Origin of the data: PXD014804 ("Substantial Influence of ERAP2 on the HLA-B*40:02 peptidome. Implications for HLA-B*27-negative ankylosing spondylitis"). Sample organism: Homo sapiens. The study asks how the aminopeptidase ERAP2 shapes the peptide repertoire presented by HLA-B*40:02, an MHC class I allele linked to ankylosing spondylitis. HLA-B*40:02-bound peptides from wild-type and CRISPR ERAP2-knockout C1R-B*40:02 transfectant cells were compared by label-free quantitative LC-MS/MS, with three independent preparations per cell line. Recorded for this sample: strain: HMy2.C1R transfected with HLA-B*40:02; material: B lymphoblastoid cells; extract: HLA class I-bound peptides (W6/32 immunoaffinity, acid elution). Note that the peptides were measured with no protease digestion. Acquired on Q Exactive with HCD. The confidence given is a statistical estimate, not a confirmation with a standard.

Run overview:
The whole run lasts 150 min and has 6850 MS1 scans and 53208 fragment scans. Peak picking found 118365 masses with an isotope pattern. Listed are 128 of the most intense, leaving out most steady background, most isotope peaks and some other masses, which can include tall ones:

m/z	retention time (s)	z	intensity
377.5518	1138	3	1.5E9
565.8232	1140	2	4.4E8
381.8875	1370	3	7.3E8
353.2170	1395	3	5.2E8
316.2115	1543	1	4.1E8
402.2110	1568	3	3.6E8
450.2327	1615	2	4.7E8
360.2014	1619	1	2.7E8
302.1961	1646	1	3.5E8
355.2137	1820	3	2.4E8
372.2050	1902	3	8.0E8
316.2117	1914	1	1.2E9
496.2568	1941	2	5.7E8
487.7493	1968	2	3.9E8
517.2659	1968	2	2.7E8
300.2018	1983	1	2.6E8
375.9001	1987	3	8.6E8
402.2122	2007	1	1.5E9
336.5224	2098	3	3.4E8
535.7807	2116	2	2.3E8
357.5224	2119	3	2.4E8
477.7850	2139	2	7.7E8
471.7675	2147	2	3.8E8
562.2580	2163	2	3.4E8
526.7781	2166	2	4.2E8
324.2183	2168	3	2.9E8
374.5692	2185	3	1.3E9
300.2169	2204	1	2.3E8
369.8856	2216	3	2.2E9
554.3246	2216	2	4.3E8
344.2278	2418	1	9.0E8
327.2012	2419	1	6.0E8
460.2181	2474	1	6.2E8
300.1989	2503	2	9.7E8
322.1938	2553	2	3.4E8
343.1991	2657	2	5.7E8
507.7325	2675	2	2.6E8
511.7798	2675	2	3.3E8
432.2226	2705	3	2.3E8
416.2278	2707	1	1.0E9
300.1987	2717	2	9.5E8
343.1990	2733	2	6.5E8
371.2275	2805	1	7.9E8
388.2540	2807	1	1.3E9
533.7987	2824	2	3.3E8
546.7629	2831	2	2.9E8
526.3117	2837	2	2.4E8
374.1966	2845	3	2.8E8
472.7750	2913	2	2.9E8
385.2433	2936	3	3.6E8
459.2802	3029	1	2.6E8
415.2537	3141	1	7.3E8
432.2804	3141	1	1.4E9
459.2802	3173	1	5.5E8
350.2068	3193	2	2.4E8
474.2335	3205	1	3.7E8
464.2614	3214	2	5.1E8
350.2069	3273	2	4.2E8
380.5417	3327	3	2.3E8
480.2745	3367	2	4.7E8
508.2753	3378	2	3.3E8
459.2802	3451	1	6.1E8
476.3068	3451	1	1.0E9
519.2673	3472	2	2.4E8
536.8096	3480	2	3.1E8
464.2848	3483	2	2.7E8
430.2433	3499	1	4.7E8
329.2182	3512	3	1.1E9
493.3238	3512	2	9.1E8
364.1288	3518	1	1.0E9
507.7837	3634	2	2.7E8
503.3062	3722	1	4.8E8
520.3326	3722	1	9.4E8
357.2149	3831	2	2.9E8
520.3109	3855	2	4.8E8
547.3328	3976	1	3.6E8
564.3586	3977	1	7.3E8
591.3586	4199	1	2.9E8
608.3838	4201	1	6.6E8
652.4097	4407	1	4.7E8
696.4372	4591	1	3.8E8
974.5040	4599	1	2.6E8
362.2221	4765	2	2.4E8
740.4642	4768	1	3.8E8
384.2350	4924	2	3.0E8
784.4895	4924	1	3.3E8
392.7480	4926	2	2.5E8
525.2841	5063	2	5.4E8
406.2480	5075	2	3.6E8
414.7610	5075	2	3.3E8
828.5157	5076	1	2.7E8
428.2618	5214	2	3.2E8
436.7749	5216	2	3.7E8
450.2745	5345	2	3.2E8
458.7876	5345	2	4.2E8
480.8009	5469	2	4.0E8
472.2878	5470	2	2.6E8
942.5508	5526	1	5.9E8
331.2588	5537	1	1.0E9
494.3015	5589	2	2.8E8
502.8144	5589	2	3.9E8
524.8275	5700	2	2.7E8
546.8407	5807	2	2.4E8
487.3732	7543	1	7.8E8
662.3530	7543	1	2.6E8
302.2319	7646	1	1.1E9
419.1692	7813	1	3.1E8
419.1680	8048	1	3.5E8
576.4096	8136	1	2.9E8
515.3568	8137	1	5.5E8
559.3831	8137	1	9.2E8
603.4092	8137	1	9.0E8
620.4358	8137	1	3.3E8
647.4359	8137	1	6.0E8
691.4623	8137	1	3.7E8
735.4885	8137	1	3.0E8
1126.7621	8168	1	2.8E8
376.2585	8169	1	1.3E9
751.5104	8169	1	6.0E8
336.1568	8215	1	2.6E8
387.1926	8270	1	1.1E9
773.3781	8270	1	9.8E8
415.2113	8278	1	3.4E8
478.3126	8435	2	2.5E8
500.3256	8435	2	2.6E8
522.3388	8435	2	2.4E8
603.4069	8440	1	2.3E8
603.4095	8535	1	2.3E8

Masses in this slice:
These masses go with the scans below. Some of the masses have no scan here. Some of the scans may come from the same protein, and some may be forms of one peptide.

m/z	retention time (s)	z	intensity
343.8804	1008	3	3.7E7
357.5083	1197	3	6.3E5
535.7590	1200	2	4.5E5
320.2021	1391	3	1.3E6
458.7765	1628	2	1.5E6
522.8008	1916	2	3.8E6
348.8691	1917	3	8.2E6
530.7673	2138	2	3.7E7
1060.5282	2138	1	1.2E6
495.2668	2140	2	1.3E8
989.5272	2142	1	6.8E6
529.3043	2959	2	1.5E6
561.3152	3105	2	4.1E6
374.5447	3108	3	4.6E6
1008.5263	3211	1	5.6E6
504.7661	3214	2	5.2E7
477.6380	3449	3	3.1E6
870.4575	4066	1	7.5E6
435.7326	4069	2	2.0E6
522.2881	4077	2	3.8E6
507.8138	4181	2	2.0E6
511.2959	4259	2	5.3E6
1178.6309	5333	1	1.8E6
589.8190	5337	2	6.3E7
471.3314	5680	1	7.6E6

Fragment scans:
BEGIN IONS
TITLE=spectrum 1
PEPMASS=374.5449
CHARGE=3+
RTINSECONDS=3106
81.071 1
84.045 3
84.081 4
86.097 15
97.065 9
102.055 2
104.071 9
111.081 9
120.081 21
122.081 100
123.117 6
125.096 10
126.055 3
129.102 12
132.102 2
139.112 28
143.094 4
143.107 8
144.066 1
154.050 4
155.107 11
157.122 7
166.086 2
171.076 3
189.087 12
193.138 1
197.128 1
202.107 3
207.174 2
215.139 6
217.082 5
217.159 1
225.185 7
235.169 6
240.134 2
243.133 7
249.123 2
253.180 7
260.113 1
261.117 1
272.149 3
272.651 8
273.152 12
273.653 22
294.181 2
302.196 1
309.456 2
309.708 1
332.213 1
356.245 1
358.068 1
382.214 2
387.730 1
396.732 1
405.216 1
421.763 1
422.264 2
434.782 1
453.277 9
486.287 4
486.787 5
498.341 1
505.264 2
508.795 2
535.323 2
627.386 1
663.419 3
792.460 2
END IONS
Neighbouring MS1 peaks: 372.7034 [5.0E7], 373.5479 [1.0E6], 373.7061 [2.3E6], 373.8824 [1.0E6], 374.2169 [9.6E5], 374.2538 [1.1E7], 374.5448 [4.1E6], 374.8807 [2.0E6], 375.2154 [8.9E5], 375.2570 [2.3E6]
Explained peaks: y(1) at 166.086 | y(2) at 294.181 | y(4) at 535.323 | y(5) at 663.419 | y(5) 2+ at 332.213 | y(6) at 792.460 | y(6) 2+ at 396.732 | y(7) 2+ at 453.277 | b(2) at 217.082 | y(3)-NH3 at 405.216 | y(6)-H2O 2+ at 387.730 | y(8)-H2O 2+ at 508.795 | a(2) at 189.087 | immonium E-H2O at 84.045 | immonium K-NH3 at 84.081 | immonium L/I at 86.097 | immonium E at 102.055 | immonium F at 120.081
Leading candidate: SELEKIQKF 99%

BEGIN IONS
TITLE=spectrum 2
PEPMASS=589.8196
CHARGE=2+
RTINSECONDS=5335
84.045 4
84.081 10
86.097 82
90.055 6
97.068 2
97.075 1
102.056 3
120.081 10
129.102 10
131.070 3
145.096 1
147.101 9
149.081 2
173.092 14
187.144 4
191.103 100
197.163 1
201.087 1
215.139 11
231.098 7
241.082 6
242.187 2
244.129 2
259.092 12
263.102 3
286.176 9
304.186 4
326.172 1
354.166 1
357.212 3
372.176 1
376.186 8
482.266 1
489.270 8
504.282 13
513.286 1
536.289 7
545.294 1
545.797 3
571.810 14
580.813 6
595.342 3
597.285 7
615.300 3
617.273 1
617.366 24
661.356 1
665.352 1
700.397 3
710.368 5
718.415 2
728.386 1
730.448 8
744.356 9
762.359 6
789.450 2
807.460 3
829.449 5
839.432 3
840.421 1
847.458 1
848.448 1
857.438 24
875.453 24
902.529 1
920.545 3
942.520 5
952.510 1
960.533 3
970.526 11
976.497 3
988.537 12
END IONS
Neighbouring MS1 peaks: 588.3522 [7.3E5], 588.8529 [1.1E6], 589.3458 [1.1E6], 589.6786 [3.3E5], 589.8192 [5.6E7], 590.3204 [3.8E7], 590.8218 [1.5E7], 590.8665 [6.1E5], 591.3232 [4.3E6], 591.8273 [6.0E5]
Explained peaks: y(1) at 90.055 | y(2) at 191.103 | y(3) at 304.186 | y(7) at 807.460 | y(8) at 920.545 | b(2) at 259.092 | b(3) at 372.176 | b(5) at 615.300 | b(6) at 762.359 | b(7) at 875.453 | b(8) at 988.537 | b(9) 2+ at 545.294 | y(2)-H2O at 173.092 | y(3)-H2O at 286.176 | y(6)-H2O at 661.356 | y(7)-H2O at 789.450 | y(8)-H2O at 902.529 | b(2)-H2O at 241.082 | b(3)-H2O at 354.166 | b(4)-H2O at 482.266 | b(5)-H2O at 597.285 | b(6)-H2O at 744.356 | b(7)-H2O at 857.438 | b(8)-H2O at 970.526 | b(9)-H2O 2+ at 536.289 | a(1) at 102.056 | a(2) at 231.098 | a(7) at 847.458 | a(8) at 960.533 | parent-H2O 2+ at 580.813 | int LT-CO at 187.144 | int LT at 215.139 | int IK at 242.187 | int KD at 244.129 | int DF at 263.102 | int IKD at 357.212 | int DFL at 376.186 | int DFLL at 489.270 | int IKDF at 504.282 | immonium E-H2O at 84.045 | immonium K-NH3 at 84.081 | immonium L/I at 86.097 | immonium F at 120.081
Leading candidate: EEIKDFLLTA 99%

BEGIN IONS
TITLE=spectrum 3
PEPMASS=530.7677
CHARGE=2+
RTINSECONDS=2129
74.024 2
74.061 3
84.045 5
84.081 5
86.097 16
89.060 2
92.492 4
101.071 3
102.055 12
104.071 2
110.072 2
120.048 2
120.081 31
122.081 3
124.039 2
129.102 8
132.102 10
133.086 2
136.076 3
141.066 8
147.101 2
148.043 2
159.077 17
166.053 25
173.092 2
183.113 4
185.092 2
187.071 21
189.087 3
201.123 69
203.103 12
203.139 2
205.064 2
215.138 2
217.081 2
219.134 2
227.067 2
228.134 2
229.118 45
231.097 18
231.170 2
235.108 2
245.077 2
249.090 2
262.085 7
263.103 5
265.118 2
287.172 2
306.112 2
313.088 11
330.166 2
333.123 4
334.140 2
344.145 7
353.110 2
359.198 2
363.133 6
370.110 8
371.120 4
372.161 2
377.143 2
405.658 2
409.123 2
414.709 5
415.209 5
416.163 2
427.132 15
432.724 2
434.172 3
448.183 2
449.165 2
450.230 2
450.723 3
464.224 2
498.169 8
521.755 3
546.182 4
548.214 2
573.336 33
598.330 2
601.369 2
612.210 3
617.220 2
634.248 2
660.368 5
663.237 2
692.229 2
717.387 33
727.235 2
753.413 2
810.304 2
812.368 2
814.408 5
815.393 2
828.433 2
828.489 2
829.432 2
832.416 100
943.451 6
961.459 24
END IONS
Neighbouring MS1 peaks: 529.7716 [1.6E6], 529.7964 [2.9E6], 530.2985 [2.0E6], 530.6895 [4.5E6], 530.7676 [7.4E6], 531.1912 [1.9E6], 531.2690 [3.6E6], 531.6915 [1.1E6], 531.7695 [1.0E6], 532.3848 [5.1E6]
Explained peaks: y(1) at 132.102 | y(2) at 219.134 | y(5) at 573.336 | y(5) 2+ at 287.172 | y(6) at 660.368 | y(7) at 717.387 | y(7) 2+ at 359.198 | y(8) at 832.416 | y(9) at 961.459 | b(2) at 229.118 | b(3) at 344.145 | y(8)-H2O at 814.408 | y(8)-NH3 at 815.393 | y(9)-H2O at 943.451 | a(2) at 201.123 | int SP at 185.092 | int TS at 189.087 | int ED-CO at 217.081 | int ED-H2O at 227.067 | int ED at 245.077 | immonium T at 74.061 | immonium E-H2O at 84.045 | immonium L/I at 86.097 | immonium E at 102.055
Leading candidate: VEDGSPRTSL 99%

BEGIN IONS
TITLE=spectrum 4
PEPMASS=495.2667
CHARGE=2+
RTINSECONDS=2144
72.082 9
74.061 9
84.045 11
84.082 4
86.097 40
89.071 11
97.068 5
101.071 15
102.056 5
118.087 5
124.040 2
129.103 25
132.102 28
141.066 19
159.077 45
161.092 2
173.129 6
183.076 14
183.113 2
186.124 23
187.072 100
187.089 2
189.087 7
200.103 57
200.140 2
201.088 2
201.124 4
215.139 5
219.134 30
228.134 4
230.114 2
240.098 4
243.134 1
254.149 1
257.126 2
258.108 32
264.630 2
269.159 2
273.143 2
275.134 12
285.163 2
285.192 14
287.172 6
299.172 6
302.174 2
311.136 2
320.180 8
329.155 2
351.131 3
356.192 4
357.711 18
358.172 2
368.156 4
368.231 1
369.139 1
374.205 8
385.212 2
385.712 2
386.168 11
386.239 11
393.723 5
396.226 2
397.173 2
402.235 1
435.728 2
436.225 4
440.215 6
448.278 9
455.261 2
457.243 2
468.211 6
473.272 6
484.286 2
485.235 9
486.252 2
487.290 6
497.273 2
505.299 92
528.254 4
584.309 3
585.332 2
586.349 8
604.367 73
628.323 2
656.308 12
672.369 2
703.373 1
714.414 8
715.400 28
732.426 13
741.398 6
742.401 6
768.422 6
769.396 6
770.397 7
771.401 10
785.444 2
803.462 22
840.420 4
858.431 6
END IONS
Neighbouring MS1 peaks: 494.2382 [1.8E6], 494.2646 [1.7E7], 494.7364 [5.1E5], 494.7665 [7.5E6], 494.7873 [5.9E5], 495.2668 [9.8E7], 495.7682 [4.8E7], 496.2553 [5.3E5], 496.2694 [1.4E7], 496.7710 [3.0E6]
Explained peaks: y(1) at 132.102 | y(2) at 219.134 | y(3) at 320.180 | y(4) at 448.278 | y(5) at 505.299 | y(6) at 604.367 | y(7) at 732.426 | y(8) at 803.462 | y(8) 2+ at 402.235 | b(2) at 187.072 | b(3) at 258.108 | b(4) at 386.168 | b(5) at 485.235 | b(8) at 771.401 | b(9) at 858.431 | y(2)-H2O at 201.124 | y(3)-H2O at 302.174 | y(5)-H2O at 487.290 | y(7)-H2O at 714.414 | y(7)-NH3 at 715.400 | y(7)-H2O 2+ at 357.711 | y(8)-NH3 2+ at 393.723 | b(3)-H2O at 240.098 | b(4)-H2O at 368.156 | b(4)-NH3 at 369.139 | b(5)-NH3 at 468.211 | b(9)-H2O at 840.420 | a(2) at 159.077 | a(3) at 230.114 | a(4) at 358.172 | a(5) at 457.243 | int TS-CO at 161.092 | int EA-H2O at 183.076 | int GK at 186.124 | int TS at 189.087 | int AQ at 200.103 | int QV-CO at 200.140 | int EA at 201.088 | int QV at 228.134 | int GKT-H2O at 269.159 | int VGK at 285.192 | int GKT at 287.172 | int AQV at 299.172 | int AQVG at 356.192 | int GKTS at 374.205 | int VGKT at 386.239 | immonium V at 72.082 | immonium T at 74.061 | immonium E-H2O at 84.045 | immonium K-NH3 at 84.082 | immonium L/I at 86.097 | immonium Q at 101.071 | immonium E at 102.056
Leading candidate: GEAQVGKTSL 99%

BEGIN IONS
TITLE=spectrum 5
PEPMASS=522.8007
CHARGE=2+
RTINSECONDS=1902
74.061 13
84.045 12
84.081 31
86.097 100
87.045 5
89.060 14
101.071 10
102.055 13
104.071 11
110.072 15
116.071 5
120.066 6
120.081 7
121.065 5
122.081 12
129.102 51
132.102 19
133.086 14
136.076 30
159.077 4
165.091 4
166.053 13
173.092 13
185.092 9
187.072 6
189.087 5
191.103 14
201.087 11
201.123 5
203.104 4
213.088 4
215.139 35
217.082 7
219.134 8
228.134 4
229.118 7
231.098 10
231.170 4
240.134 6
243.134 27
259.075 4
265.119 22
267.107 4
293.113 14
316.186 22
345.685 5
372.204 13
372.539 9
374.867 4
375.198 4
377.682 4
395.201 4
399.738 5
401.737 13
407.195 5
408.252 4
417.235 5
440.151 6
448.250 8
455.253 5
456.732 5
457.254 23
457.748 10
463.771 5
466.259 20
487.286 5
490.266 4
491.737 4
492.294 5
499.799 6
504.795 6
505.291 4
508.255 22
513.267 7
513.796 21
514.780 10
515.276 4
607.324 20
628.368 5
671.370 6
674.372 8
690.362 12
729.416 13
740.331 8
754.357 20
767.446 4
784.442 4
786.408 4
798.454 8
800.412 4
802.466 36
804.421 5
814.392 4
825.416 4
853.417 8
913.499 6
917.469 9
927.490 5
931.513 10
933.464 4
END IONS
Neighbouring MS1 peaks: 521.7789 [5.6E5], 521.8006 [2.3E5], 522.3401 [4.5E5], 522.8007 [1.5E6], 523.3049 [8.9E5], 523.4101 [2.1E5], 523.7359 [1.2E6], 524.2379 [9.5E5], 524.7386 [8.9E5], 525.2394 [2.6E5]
Explained peaks: y(1) at 132.102 | y(2) at 219.134 | y(3) at 316.186 | y(4) at 417.235 | y(6) at 674.372 | y(7) at 802.466 | y(7) 2+ at 401.737 | y(8) at 931.513 | y(8) 2+ at 466.259 | b(2) at 243.134 | b(5) at 628.368 | b(6) at 729.416 | b(8) at 913.499 | b(8) 2+ at 457.254 | y(2)-H2O at 201.123 | y(8)-NH3 2+ at 457.748 | b(8)-H2O 2+ at 448.250 | a(2) at 215.139 | parent-H2O 2+ at 513.796 | int KKET at 487.286 | immonium T at 74.061 | immonium E-H2O at 84.045 | immonium K-NH3 at 84.081 | immonium L/I at 86.097 | immonium E at 102.055
Leading candidate: LEKKETPSL 99%

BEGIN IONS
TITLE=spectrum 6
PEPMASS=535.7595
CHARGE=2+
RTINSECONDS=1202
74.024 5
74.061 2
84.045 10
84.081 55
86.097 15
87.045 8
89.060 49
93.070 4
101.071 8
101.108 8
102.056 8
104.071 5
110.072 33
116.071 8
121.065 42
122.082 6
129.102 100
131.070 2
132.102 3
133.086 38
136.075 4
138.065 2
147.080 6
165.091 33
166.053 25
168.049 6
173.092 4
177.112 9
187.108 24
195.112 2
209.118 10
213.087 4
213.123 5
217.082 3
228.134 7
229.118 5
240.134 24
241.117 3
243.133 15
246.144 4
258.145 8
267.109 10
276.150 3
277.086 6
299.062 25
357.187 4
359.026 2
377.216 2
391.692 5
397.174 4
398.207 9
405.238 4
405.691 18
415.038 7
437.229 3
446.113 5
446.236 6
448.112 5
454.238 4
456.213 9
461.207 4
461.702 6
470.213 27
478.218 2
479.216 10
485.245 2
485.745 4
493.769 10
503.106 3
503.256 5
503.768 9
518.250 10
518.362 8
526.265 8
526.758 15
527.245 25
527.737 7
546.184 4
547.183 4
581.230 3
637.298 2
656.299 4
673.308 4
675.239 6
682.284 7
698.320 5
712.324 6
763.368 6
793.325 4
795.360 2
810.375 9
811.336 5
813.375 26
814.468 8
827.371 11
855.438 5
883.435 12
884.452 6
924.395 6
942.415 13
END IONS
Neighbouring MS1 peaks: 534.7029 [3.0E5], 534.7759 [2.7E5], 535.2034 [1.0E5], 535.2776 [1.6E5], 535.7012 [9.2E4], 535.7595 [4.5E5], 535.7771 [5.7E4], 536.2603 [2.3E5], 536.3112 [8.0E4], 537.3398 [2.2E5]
Explained peaks: y(1) at 132.102 | y(3) at 398.207 | y(4) at 527.245 | y(6) at 712.324 | y(7) at 813.375 | y(8) at 942.415 | b(2) at 258.145 | b(6) at 673.308 | b(7) at 810.375 | b(7) 2+ at 405.691 | b(8) 2+ at 470.213 | y(2)-H2O at 243.133 | y(5)-H2O at 637.298 | y(7)-H2O at 795.360 | y(8)-H2O at 924.395 | b(2)-H2O at 240.134 | b(2)-NH3 at 241.117 | b(5)-H2O at 526.265 | b(7)-NH3 2+ at 397.174 | b(8)-H2O 2+ at 461.207 | b(8)-NH3 2+ at 461.702 | a(1) at 101.108 | parent-H2O 2+ at 526.758 | immonium T at 74.061 | immonium E-H2O at 84.045 | immonium K-NH3 at 84.081 | immonium L/I at 86.097 | immonium Q at 101.071 | immonium E at 102.056 | immonium H at 110.072
Leading candidate: KETGQEHEL 99%

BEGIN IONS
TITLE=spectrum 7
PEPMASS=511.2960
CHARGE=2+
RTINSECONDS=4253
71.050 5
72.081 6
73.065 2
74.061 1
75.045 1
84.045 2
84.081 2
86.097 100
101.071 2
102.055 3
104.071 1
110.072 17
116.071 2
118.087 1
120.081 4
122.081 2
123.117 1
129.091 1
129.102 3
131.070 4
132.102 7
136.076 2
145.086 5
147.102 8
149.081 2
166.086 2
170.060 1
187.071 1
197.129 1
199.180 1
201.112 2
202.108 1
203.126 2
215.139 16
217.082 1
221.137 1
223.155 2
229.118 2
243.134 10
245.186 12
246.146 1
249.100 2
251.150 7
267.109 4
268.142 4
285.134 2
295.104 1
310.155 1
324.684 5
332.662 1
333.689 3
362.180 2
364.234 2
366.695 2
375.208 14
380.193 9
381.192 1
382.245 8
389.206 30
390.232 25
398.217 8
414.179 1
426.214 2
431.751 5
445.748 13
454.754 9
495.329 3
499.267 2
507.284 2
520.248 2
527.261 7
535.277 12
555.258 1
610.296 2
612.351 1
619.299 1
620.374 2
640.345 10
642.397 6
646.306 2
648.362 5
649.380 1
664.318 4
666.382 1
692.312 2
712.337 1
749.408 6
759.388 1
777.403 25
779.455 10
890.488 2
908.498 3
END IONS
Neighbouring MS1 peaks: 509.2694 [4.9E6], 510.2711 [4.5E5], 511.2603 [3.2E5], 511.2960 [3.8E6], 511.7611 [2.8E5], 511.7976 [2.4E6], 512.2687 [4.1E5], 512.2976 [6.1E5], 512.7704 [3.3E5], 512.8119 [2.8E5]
Explained peaks: y(1) at 132.102 | y(2) at 245.186 | y(3) at 382.245 | y(4) at 495.329 | y(5) at 642.397 | y(6) at 779.455 | y(6) 2+ at 390.232 | y(7) at 908.498 | y(7) 2+ at 454.754 | b(2) at 243.134 | b(3) at 380.193 | b(4) at 527.261 | b(5) at 640.345 | b(6) at 777.403 | b(6) 2+ at 389.206 | b(7) at 890.488 | b(7) 2+ at 445.748 | y(3)-H2O at 364.234 | b(3)-H2O at 362.180 | b(6)-H2O at 759.388 | a(2) at 215.139 | a(4) at 499.267 | a(5) at 612.351 | a(6) at 749.408 | int IH-CO at 223.155 | int EH-H2O at 249.100 | int IH at 251.150 | int EH at 267.109 | int HF at 285.134 | int HFI at 398.217 | int EHF at 414.179 | int HFIH at 535.277 | immonium E-H2O at 84.045 | immonium L/I at 86.097 | immonium E at 102.055 | immonium H at 110.072 | immonium F at 120.081
Leading candidate: IEHFIHII 65%; else IEHFIHLI 30%

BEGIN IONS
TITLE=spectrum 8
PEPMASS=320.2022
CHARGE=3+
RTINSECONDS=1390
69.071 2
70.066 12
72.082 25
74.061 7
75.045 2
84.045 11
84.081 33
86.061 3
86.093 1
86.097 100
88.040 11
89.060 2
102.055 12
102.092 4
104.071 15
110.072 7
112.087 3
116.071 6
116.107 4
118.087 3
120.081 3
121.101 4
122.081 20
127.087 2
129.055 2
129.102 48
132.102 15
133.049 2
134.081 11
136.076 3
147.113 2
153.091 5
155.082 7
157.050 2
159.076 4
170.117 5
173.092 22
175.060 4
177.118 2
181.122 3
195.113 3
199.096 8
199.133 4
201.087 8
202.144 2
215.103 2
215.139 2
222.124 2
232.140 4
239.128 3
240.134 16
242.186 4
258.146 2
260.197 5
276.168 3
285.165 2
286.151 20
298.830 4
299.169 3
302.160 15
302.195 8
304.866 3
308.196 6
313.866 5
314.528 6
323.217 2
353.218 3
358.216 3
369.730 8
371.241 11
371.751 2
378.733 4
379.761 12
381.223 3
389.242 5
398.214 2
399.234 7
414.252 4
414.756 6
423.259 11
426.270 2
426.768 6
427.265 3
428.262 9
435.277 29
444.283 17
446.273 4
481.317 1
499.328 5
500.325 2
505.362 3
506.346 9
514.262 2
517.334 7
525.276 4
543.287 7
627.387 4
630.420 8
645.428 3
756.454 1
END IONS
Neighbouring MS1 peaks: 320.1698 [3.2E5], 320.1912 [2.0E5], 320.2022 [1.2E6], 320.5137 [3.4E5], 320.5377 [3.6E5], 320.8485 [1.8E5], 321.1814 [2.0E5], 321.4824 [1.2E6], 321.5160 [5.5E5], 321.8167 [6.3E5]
Explained peaks: y(1) at 132.102 | y(2) at 260.197 | y(3) at 389.242 | y(4) at 517.334 | y(5) at 630.420 | y(6) 2+ at 379.761 | y(7) 2+ at 444.283 | b(2) at 201.087 | b(7) 2+ at 414.252 | y(2)-H2O at 242.186 | y(4)-H2O at 499.328 | y(7)-H2O 2+ at 435.277 | a(2) at 173.092 | parent-NH3 3+ at 314.528 | immonium E-H2O at 84.045 | immonium K-NH3 at 84.081 | immonium L/I at 86.097 | immonium E at 102.055
Leading candidate: AEKLKEKL 85%

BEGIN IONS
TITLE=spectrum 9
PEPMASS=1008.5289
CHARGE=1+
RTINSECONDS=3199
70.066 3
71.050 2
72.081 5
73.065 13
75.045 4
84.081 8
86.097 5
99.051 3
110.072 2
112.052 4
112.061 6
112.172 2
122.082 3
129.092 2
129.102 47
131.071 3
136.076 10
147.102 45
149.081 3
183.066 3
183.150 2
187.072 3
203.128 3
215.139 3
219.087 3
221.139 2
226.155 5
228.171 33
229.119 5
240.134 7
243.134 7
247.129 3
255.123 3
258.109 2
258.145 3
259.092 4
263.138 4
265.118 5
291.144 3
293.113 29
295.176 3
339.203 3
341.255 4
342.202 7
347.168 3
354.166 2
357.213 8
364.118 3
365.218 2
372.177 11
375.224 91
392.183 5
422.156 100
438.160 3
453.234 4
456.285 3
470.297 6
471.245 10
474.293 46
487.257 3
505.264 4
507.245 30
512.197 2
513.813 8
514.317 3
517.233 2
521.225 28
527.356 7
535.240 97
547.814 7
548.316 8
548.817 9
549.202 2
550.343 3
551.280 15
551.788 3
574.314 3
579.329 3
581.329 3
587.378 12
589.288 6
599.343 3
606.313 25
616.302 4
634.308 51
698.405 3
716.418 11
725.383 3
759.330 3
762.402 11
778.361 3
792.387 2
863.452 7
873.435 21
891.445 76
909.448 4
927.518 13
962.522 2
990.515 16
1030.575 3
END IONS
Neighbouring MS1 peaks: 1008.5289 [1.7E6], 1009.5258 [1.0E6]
Explained peaks: y(2) at 247.129 | y(3) at 375.224 | y(4) at 474.293 | y(5) at 587.378 | y(6) at 716.418 | b(2) at 293.113 | b(3) at 422.156 | b(4) at 535.240 | b(5) at 634.308 | b(6) at 762.402 | b(7) at 891.445 | y(2)-H2O at 229.119 | y(3)-H2O at 357.213 | y(4)-H2O at 456.285 | y(6)-H2O at 698.405 | b(4)-H2O at 517.233 | b(5)-H2O at 616.302 | b(7)-H2O at 873.435 | a(2) at 265.118 | a(4) at 507.245 | a(5) at 606.313 | a(7) at 863.452 | parent-H2O at 990.515 | int EI-CO at 215.139 | int VK at 228.171 | int KE-H2O at 240.134 | int EI at 243.134 | int KE at 258.145 | int EE at 259.092 | int IVK at 341.255 | int EIV at 342.202 | int EEI-H2O at 354.166 | int EEI at 372.177 | int EIVK at 470.297 | int EEIV at 471.245 | immonium V at 72.081 | immonium K-NH3 at 84.081 | immonium L/I at 86.097 | immonium Y at 136.076
Leading candidate: YEEIVKEV 99%

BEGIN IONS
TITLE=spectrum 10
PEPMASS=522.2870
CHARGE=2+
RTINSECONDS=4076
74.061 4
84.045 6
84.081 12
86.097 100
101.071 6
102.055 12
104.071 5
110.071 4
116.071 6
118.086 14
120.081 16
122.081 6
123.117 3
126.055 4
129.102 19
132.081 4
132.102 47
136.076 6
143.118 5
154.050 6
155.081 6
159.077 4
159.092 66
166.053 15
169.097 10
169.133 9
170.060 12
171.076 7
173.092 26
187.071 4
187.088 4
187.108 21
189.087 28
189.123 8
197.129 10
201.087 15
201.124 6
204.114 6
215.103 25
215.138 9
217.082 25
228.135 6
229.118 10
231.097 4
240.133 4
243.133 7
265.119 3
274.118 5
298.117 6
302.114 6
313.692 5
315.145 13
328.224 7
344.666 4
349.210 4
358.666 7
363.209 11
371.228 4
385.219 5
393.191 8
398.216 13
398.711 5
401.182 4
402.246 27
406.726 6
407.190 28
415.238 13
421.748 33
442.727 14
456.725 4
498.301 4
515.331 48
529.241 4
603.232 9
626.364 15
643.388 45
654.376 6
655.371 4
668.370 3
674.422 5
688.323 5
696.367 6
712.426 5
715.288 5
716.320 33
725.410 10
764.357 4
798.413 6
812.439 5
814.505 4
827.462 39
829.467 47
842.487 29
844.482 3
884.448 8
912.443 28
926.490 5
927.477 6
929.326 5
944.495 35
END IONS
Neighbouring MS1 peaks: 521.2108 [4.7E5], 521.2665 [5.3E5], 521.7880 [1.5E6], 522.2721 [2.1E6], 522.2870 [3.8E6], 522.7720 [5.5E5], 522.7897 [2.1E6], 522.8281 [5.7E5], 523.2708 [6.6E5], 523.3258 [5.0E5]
Explained peaks: y(1) at 118.086 | y(3) at 402.246 | y(4) at 515.331 | y(5) at 643.388 | y(6) at 829.467 | y(6) 2+ at 415.238 | y(7) at 944.495 | b(2) at 215.103 | b(3) at 401.182 | b(4) at 529.241 | b(7) at 926.490 | y(2)-H2O at 228.135 | y(2)-NH3 at 229.118 | y(3)-NH3 at 385.219 | y(4)-NH3 at 498.301 | y(5)-NH3 at 626.364 | y(6)-NH3 at 812.439 | y(6)-NH3 2+ at 406.726 | y(7)-NH3 at 927.477 | a(2) at 187.108 | immonium Q-NH3 at 84.045 | immonium L/I at 86.097 | immonium Q at 101.071 | immonium W at 159.092
Leading candidate: VDWQIRQV 99%

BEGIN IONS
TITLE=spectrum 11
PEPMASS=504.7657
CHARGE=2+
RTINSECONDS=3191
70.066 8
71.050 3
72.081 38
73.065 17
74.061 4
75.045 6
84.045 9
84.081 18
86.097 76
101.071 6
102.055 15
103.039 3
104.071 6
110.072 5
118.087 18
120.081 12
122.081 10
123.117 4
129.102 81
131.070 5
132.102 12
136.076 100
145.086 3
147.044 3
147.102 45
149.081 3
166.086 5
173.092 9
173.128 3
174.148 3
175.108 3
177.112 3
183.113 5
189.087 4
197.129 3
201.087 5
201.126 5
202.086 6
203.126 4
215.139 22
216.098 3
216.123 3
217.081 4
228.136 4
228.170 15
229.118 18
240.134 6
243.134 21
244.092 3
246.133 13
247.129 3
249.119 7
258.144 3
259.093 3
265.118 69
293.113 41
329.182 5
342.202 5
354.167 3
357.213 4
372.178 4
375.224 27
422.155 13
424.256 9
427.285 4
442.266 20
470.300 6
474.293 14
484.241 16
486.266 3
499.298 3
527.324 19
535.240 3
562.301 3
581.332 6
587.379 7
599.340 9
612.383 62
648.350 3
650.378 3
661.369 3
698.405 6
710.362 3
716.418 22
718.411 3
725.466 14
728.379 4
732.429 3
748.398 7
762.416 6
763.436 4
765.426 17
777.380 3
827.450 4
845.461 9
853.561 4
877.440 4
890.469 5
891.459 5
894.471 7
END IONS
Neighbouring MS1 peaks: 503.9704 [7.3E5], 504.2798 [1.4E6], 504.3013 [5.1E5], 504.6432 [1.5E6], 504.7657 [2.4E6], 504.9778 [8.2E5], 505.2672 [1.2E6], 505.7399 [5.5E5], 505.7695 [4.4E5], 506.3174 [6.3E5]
The same neutral mass as scan 9, at another charge and at about the same time. Shared peaks include scan 9's b(2), b(3), b(4), y(2), y(3), y(4), y(5) and y(6).
Explained peaks: y(1) at 118.087 | y(2) at 247.129 | y(3) at 375.224 | y(4) at 474.293 | y(5) at 587.379 | y(6) at 716.418 | y(7) at 845.461 | b(2) at 293.113 | b(3) at 422.155 | b(4) at 535.240 | y(2)-H2O at 229.118 | y(3)-H2O at 357.213 | y(6)-H2O at 698.405 | y(7)-H2O at 827.450 | a(2) at 265.118 | int EI-CO at 215.139 | int VK at 228.170 | int KE-H2O at 240.134 | int EI at 243.134 | int KE at 258.144 | int EE at 259.093 | int EIV at 342.202 | int EEI-H2O at 354.167 | int EEI at 372.178 | int EIVK at 470.300 | immonium V at 72.081 | immonium E-H2O at 84.045 | immonium K-NH3 at 84.081 | immonium L/I at 86.097 | immonium E at 102.055 | immonium Y at 136.076
Leading candidate: YEEIVKEV 99%

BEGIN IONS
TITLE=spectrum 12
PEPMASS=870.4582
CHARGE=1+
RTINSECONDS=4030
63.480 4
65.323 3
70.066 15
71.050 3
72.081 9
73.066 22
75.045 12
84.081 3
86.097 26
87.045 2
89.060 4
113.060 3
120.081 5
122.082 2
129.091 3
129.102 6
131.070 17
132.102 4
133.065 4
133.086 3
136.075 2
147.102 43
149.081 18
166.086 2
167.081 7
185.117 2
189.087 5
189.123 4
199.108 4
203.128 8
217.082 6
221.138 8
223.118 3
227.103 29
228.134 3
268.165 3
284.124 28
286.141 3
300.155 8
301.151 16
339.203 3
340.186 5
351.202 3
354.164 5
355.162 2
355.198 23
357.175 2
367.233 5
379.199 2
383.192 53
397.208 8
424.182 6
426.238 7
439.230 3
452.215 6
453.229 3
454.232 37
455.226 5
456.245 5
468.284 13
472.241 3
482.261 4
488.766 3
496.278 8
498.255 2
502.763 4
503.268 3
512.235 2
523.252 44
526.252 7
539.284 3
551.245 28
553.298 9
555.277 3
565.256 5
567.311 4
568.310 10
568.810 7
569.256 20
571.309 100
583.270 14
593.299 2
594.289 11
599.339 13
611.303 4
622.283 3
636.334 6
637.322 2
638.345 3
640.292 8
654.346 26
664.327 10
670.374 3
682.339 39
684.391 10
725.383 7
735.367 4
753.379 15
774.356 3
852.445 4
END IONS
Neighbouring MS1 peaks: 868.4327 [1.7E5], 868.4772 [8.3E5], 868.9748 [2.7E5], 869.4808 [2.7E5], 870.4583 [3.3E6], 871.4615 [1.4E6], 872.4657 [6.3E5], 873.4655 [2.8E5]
Explained peaks: y(2) at 189.123 | y(6) at 571.309 | y(7) at 684.391 | b(3) at 300.155 | b(4) at 397.208 | b(5) at 526.252 | b(6) at 583.270 | b(7) at 682.339 | b(8) at 753.379 | y(5)-H2O at 456.245 | y(6)-H2O at 553.298 | b(4)-H2O at 379.199 | b(6)-H2O at 565.256 | b(7)-H2O at 664.327 | b(8)-H2O at 735.367 | a(5) at 498.255 | a(6) at 555.277 | a(7) at 654.346 | a(8) at 725.383 | parent-H2O at 852.445 | int GVA at 228.134 | int PEG at 284.124 | int EGV at 286.141 | int LPE at 340.186 | int EGVA at 357.175 | int PEGV at 383.192 | int PEGVA at 454.232 | immonium P at 70.066 | immonium V at 72.081 | immonium L/I at 86.097
Leading candidate: ADLPEGVAV 98%

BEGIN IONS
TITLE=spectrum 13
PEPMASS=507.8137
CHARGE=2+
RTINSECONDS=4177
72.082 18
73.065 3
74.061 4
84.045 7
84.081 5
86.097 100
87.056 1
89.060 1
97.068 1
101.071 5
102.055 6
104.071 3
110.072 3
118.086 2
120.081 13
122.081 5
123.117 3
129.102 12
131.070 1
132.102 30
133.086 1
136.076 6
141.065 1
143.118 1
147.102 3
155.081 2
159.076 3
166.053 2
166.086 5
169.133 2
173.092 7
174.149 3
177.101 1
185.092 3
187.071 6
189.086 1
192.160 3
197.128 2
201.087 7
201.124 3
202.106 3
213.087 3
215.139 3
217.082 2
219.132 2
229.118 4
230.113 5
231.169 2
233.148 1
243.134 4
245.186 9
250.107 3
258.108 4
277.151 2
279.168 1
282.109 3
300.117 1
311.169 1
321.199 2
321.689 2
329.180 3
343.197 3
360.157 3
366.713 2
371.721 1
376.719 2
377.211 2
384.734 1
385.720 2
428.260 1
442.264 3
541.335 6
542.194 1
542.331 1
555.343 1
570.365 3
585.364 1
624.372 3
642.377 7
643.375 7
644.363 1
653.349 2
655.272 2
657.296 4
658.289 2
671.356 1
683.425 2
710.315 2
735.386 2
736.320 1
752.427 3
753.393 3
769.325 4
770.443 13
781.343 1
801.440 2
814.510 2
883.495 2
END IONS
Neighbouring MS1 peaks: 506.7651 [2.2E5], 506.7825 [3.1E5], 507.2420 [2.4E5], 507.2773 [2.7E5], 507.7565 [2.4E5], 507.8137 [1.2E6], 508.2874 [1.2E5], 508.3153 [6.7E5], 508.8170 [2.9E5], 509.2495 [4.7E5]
Explained peaks: y(1) at 132.102 | y(2) at 245.186 | b(2) at 201.087 | b(3) at 329.180 | b(4) at 442.264 | b(5) at 541.335 | b(6) at 642.377 | b(6) 2+ at 321.689 | b(7) at 770.443 | b(7) 2+ at 385.720 | y(5)-H2O at 555.343 | b(3)-H2O at 311.169 | b(6)-H2O at 624.372 | b(7)-H2O at 752.427 | b(7)-H2O 2+ at 376.719 | b(7)-NH3 2+ at 377.211 | a(2) at 173.092 | int VT at 201.124 | int TQ at 230.113 | int TQI at 343.197 | immonium V at 72.082 | immonium T at 74.061 | immonium E-H2O at 84.045 | immonium K-NH3 at 84.081 | immonium L/I at 86.097 | immonium Q at 101.071 | immonium E at 102.055
Leading candidate: AEKLVTQII 99%

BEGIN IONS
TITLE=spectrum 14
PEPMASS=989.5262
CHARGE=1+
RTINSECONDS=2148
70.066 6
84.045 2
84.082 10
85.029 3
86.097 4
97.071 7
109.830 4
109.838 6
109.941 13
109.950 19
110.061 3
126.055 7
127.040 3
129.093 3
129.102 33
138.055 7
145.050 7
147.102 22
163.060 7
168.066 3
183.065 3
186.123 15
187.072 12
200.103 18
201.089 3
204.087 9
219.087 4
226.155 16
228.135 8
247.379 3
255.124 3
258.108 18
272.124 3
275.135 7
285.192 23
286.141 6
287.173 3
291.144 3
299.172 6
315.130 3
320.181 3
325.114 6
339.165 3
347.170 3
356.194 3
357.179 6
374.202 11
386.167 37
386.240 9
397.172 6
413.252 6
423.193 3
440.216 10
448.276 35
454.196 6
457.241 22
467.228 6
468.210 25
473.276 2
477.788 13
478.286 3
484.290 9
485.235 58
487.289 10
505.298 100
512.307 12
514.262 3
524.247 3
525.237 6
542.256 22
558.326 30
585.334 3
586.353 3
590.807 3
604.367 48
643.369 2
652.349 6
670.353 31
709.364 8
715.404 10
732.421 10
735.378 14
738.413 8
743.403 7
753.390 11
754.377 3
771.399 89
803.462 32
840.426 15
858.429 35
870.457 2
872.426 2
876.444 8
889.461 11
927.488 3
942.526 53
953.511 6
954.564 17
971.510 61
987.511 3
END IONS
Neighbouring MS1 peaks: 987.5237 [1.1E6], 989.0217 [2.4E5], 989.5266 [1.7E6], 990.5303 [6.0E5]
Same neutral mass as scan 4, in a different charge state and at about the same time. Shared peaks include scan 4's b(8), b(9), y(3), y(4), y(5), y(6), y(7) and y(8).
Explained peaks: y(3) at 320.181 | y(4) at 448.276 | y(5) at 505.298 | y(6) at 604.367 | y(7) at 732.421 | y(8) at 803.462 | b(2) at 187.072 | b(3) at 258.108 | b(4) at 386.167 | b(5) at 485.235 | b(6) at 542.256 | b(7) at 670.353 | b(8) at 771.399 | b(9) at 858.429 | y(5)-H2O at 487.289 | y(6)-H2O at 586.353 | y(7)-NH3 at 715.404 | b(5)-H2O at 467.228 | b(5)-NH3 at 468.210 | b(6)-H2O at 524.247 | b(8)-H2O at 753.390 | b(8)-NH3 at 754.377 | b(9)-H2O at 840.426 | a(5) at 457.241 | a(6) at 514.262 | a(8) at 743.403 | parent-H2O at 971.510 | int GK at 186.123 | int AQ at 200.103 | int EA at 201.089 | int QV at 228.135 | int VGK at 285.192 | int GKT at 287.173 | int AQV at 299.172 | int AQVG at 356.194 | int GKTS at 374.202 | int VGKT at 386.240 | int QVGK at 413.252 | immonium E-H2O at 84.045 | immonium K-NH3 at 84.082 | immonium L/I at 86.097
Leading candidate: GEAQVGKTSL 99%

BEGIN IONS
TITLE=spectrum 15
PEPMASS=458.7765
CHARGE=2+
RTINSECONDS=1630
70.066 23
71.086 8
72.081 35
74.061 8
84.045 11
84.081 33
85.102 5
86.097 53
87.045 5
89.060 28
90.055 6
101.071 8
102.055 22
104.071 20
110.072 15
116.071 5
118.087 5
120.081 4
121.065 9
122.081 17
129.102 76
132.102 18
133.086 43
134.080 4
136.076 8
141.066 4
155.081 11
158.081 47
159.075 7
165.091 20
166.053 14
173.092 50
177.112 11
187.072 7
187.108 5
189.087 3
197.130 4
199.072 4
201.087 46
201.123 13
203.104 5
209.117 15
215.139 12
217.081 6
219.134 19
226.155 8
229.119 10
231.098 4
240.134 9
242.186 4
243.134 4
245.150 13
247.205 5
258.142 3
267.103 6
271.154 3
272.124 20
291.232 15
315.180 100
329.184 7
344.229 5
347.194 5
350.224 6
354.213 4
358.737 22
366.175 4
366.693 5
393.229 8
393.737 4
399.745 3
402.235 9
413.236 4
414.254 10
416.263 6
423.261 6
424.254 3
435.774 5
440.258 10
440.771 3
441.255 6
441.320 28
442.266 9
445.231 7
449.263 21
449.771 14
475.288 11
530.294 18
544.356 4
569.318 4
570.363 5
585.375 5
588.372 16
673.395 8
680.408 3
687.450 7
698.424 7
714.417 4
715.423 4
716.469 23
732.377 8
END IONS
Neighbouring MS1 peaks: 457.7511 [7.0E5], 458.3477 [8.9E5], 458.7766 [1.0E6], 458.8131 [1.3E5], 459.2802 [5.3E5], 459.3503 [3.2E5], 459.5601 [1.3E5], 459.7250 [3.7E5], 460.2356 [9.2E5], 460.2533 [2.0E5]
Explained peaks: y(1) at 132.102 | y(2) at 219.134 | y(3) at 347.194 | y(4) at 475.288 | y(5) at 588.372 | y(6) at 716.469 | y(6) 2+ at 358.737 | y(7) 2+ at 423.261 | b(2) at 201.087 | b(3) at 329.184 | b(4) at 442.266 | b(5) at 570.363 | b(6) at 698.424 | b(7) 2+ at 393.229 | y(2)-H2O at 201.123 | y(6)-NH3 2+ at 350.224 | y(7)-H2O 2+ at 414.254 | b(4)-H2O at 424.254 | b(6)-H2O at 680.408 | a(2) at 173.092 | parent-H2O 2+ at 449.771 | immonium E-H2O at 84.045 | immonium K-NH3 at 84.081 | immonium L/I at 86.097 | immonium Q at 101.071 | immonium E at 102.055
Leading candidate: AEKLKQSL 99%

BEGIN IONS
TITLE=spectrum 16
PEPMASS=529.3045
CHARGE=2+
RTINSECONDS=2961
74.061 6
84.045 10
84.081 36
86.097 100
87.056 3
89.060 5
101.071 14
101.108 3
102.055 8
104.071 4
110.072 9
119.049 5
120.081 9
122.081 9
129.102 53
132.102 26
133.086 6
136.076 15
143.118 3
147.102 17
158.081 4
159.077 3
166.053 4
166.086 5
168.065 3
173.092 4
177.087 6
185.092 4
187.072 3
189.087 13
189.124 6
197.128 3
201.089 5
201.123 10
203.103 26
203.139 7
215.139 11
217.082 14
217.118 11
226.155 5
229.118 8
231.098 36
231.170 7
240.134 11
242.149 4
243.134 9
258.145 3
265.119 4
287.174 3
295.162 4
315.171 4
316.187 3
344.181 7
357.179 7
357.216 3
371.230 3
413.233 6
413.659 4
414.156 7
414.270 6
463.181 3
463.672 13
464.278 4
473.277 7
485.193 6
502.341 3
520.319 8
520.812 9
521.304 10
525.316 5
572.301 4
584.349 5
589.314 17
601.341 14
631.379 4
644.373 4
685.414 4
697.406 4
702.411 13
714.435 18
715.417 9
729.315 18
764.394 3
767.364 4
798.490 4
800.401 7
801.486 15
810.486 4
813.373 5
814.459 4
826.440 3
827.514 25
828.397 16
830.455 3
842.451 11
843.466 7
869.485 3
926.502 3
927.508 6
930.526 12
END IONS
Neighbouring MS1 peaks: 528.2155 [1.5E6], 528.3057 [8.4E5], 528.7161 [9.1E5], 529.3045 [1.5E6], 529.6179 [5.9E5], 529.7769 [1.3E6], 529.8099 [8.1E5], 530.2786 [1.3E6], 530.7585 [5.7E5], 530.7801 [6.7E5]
Explained peaks: y(1) at 132.102 | y(2) at 189.124 | y(5) at 601.341 | y(7) at 827.514 | b(2) at 231.098 | b(3) at 344.181 | b(7) at 869.485 | b(8) at 926.502 | y(6)-NH3 at 697.406 | y(7)-NH3 at 810.486 | a(1) at 74.061 | a(2) at 203.103 | a(3) at 316.187 | immonium E-H2O at 84.045 | immonium L/I at 86.097 | immonium Q at 101.071 | immonium E at 102.055
Leading candidate: TEIIRQQGL 99%
Probable co-eluting peptide: KEVAELTRL (2+, m/z 529.81): b(2) at 258.145 | b(3) at 357.216 | y(5) at 631.379 | y(6) at 702.411 | y(7) at 801.486 | y(8) at 930.526

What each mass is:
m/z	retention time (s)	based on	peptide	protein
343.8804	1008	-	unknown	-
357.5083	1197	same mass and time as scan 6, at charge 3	KETGQEHEL	ETF1
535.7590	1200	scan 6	KETGQEHEL	ETF1
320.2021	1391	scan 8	AEKLKEKL	-
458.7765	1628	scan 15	AEKLKQSL	RPL38
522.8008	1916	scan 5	LEKKETPSL	TTC27
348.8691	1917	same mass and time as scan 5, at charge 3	LEKKETPSL	TTC27
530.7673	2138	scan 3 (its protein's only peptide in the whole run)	VEDGSPRTSL	ICAM3 (rests on one peptide)
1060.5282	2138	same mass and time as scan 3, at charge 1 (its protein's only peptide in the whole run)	VEDGSPRTSL	ICAM3 (rests on one peptide)
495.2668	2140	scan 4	GEAQVGKTSL	RHOT2
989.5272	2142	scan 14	GEAQVGKTSL	RHOT2
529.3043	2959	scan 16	TEIIRQQGL	PLEC
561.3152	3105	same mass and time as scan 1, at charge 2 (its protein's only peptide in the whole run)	SELEKIQKF	C5orf34 (rests on one peptide)
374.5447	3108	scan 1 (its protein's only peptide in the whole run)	SELEKIQKF	C5orf34 (rests on one peptide)
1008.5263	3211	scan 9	YEEIVKEV	EEF1A1 (or a close relative)
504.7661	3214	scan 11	YEEIVKEV	EEF1A1 (or a close relative)
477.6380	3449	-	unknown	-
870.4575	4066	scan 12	ADLPEGVAV	RHOT2
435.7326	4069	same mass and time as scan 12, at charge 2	ADLPEGVAV	RHOT2
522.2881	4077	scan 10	VDWQIRQV	ASL
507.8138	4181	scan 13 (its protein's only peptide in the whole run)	AEKLVTQII	VPS13A (rests on one peptide)
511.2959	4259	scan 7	IEHFIHII (I or L uncertain)	ATP1A1 (or a close relative)
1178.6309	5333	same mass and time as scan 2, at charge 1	EEIKDFLLTA	RPL38
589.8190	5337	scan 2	EEIKDFLLTA	RPL38
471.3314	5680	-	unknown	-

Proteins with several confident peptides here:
- Scans 2 and 15: 2 peptides of Large ribosomal subunit protein eL38 (RPL38, P63173). These scans cover residues 6-15 and 53-60 of its 70 residues.
- Scans 4, 12 and 14: 2 peptides of Mitochondrial Rho GTPase 2 (RHOT2, Q8IXI1). These scans cover residues 11-20 and 526-534 of its 618 residues.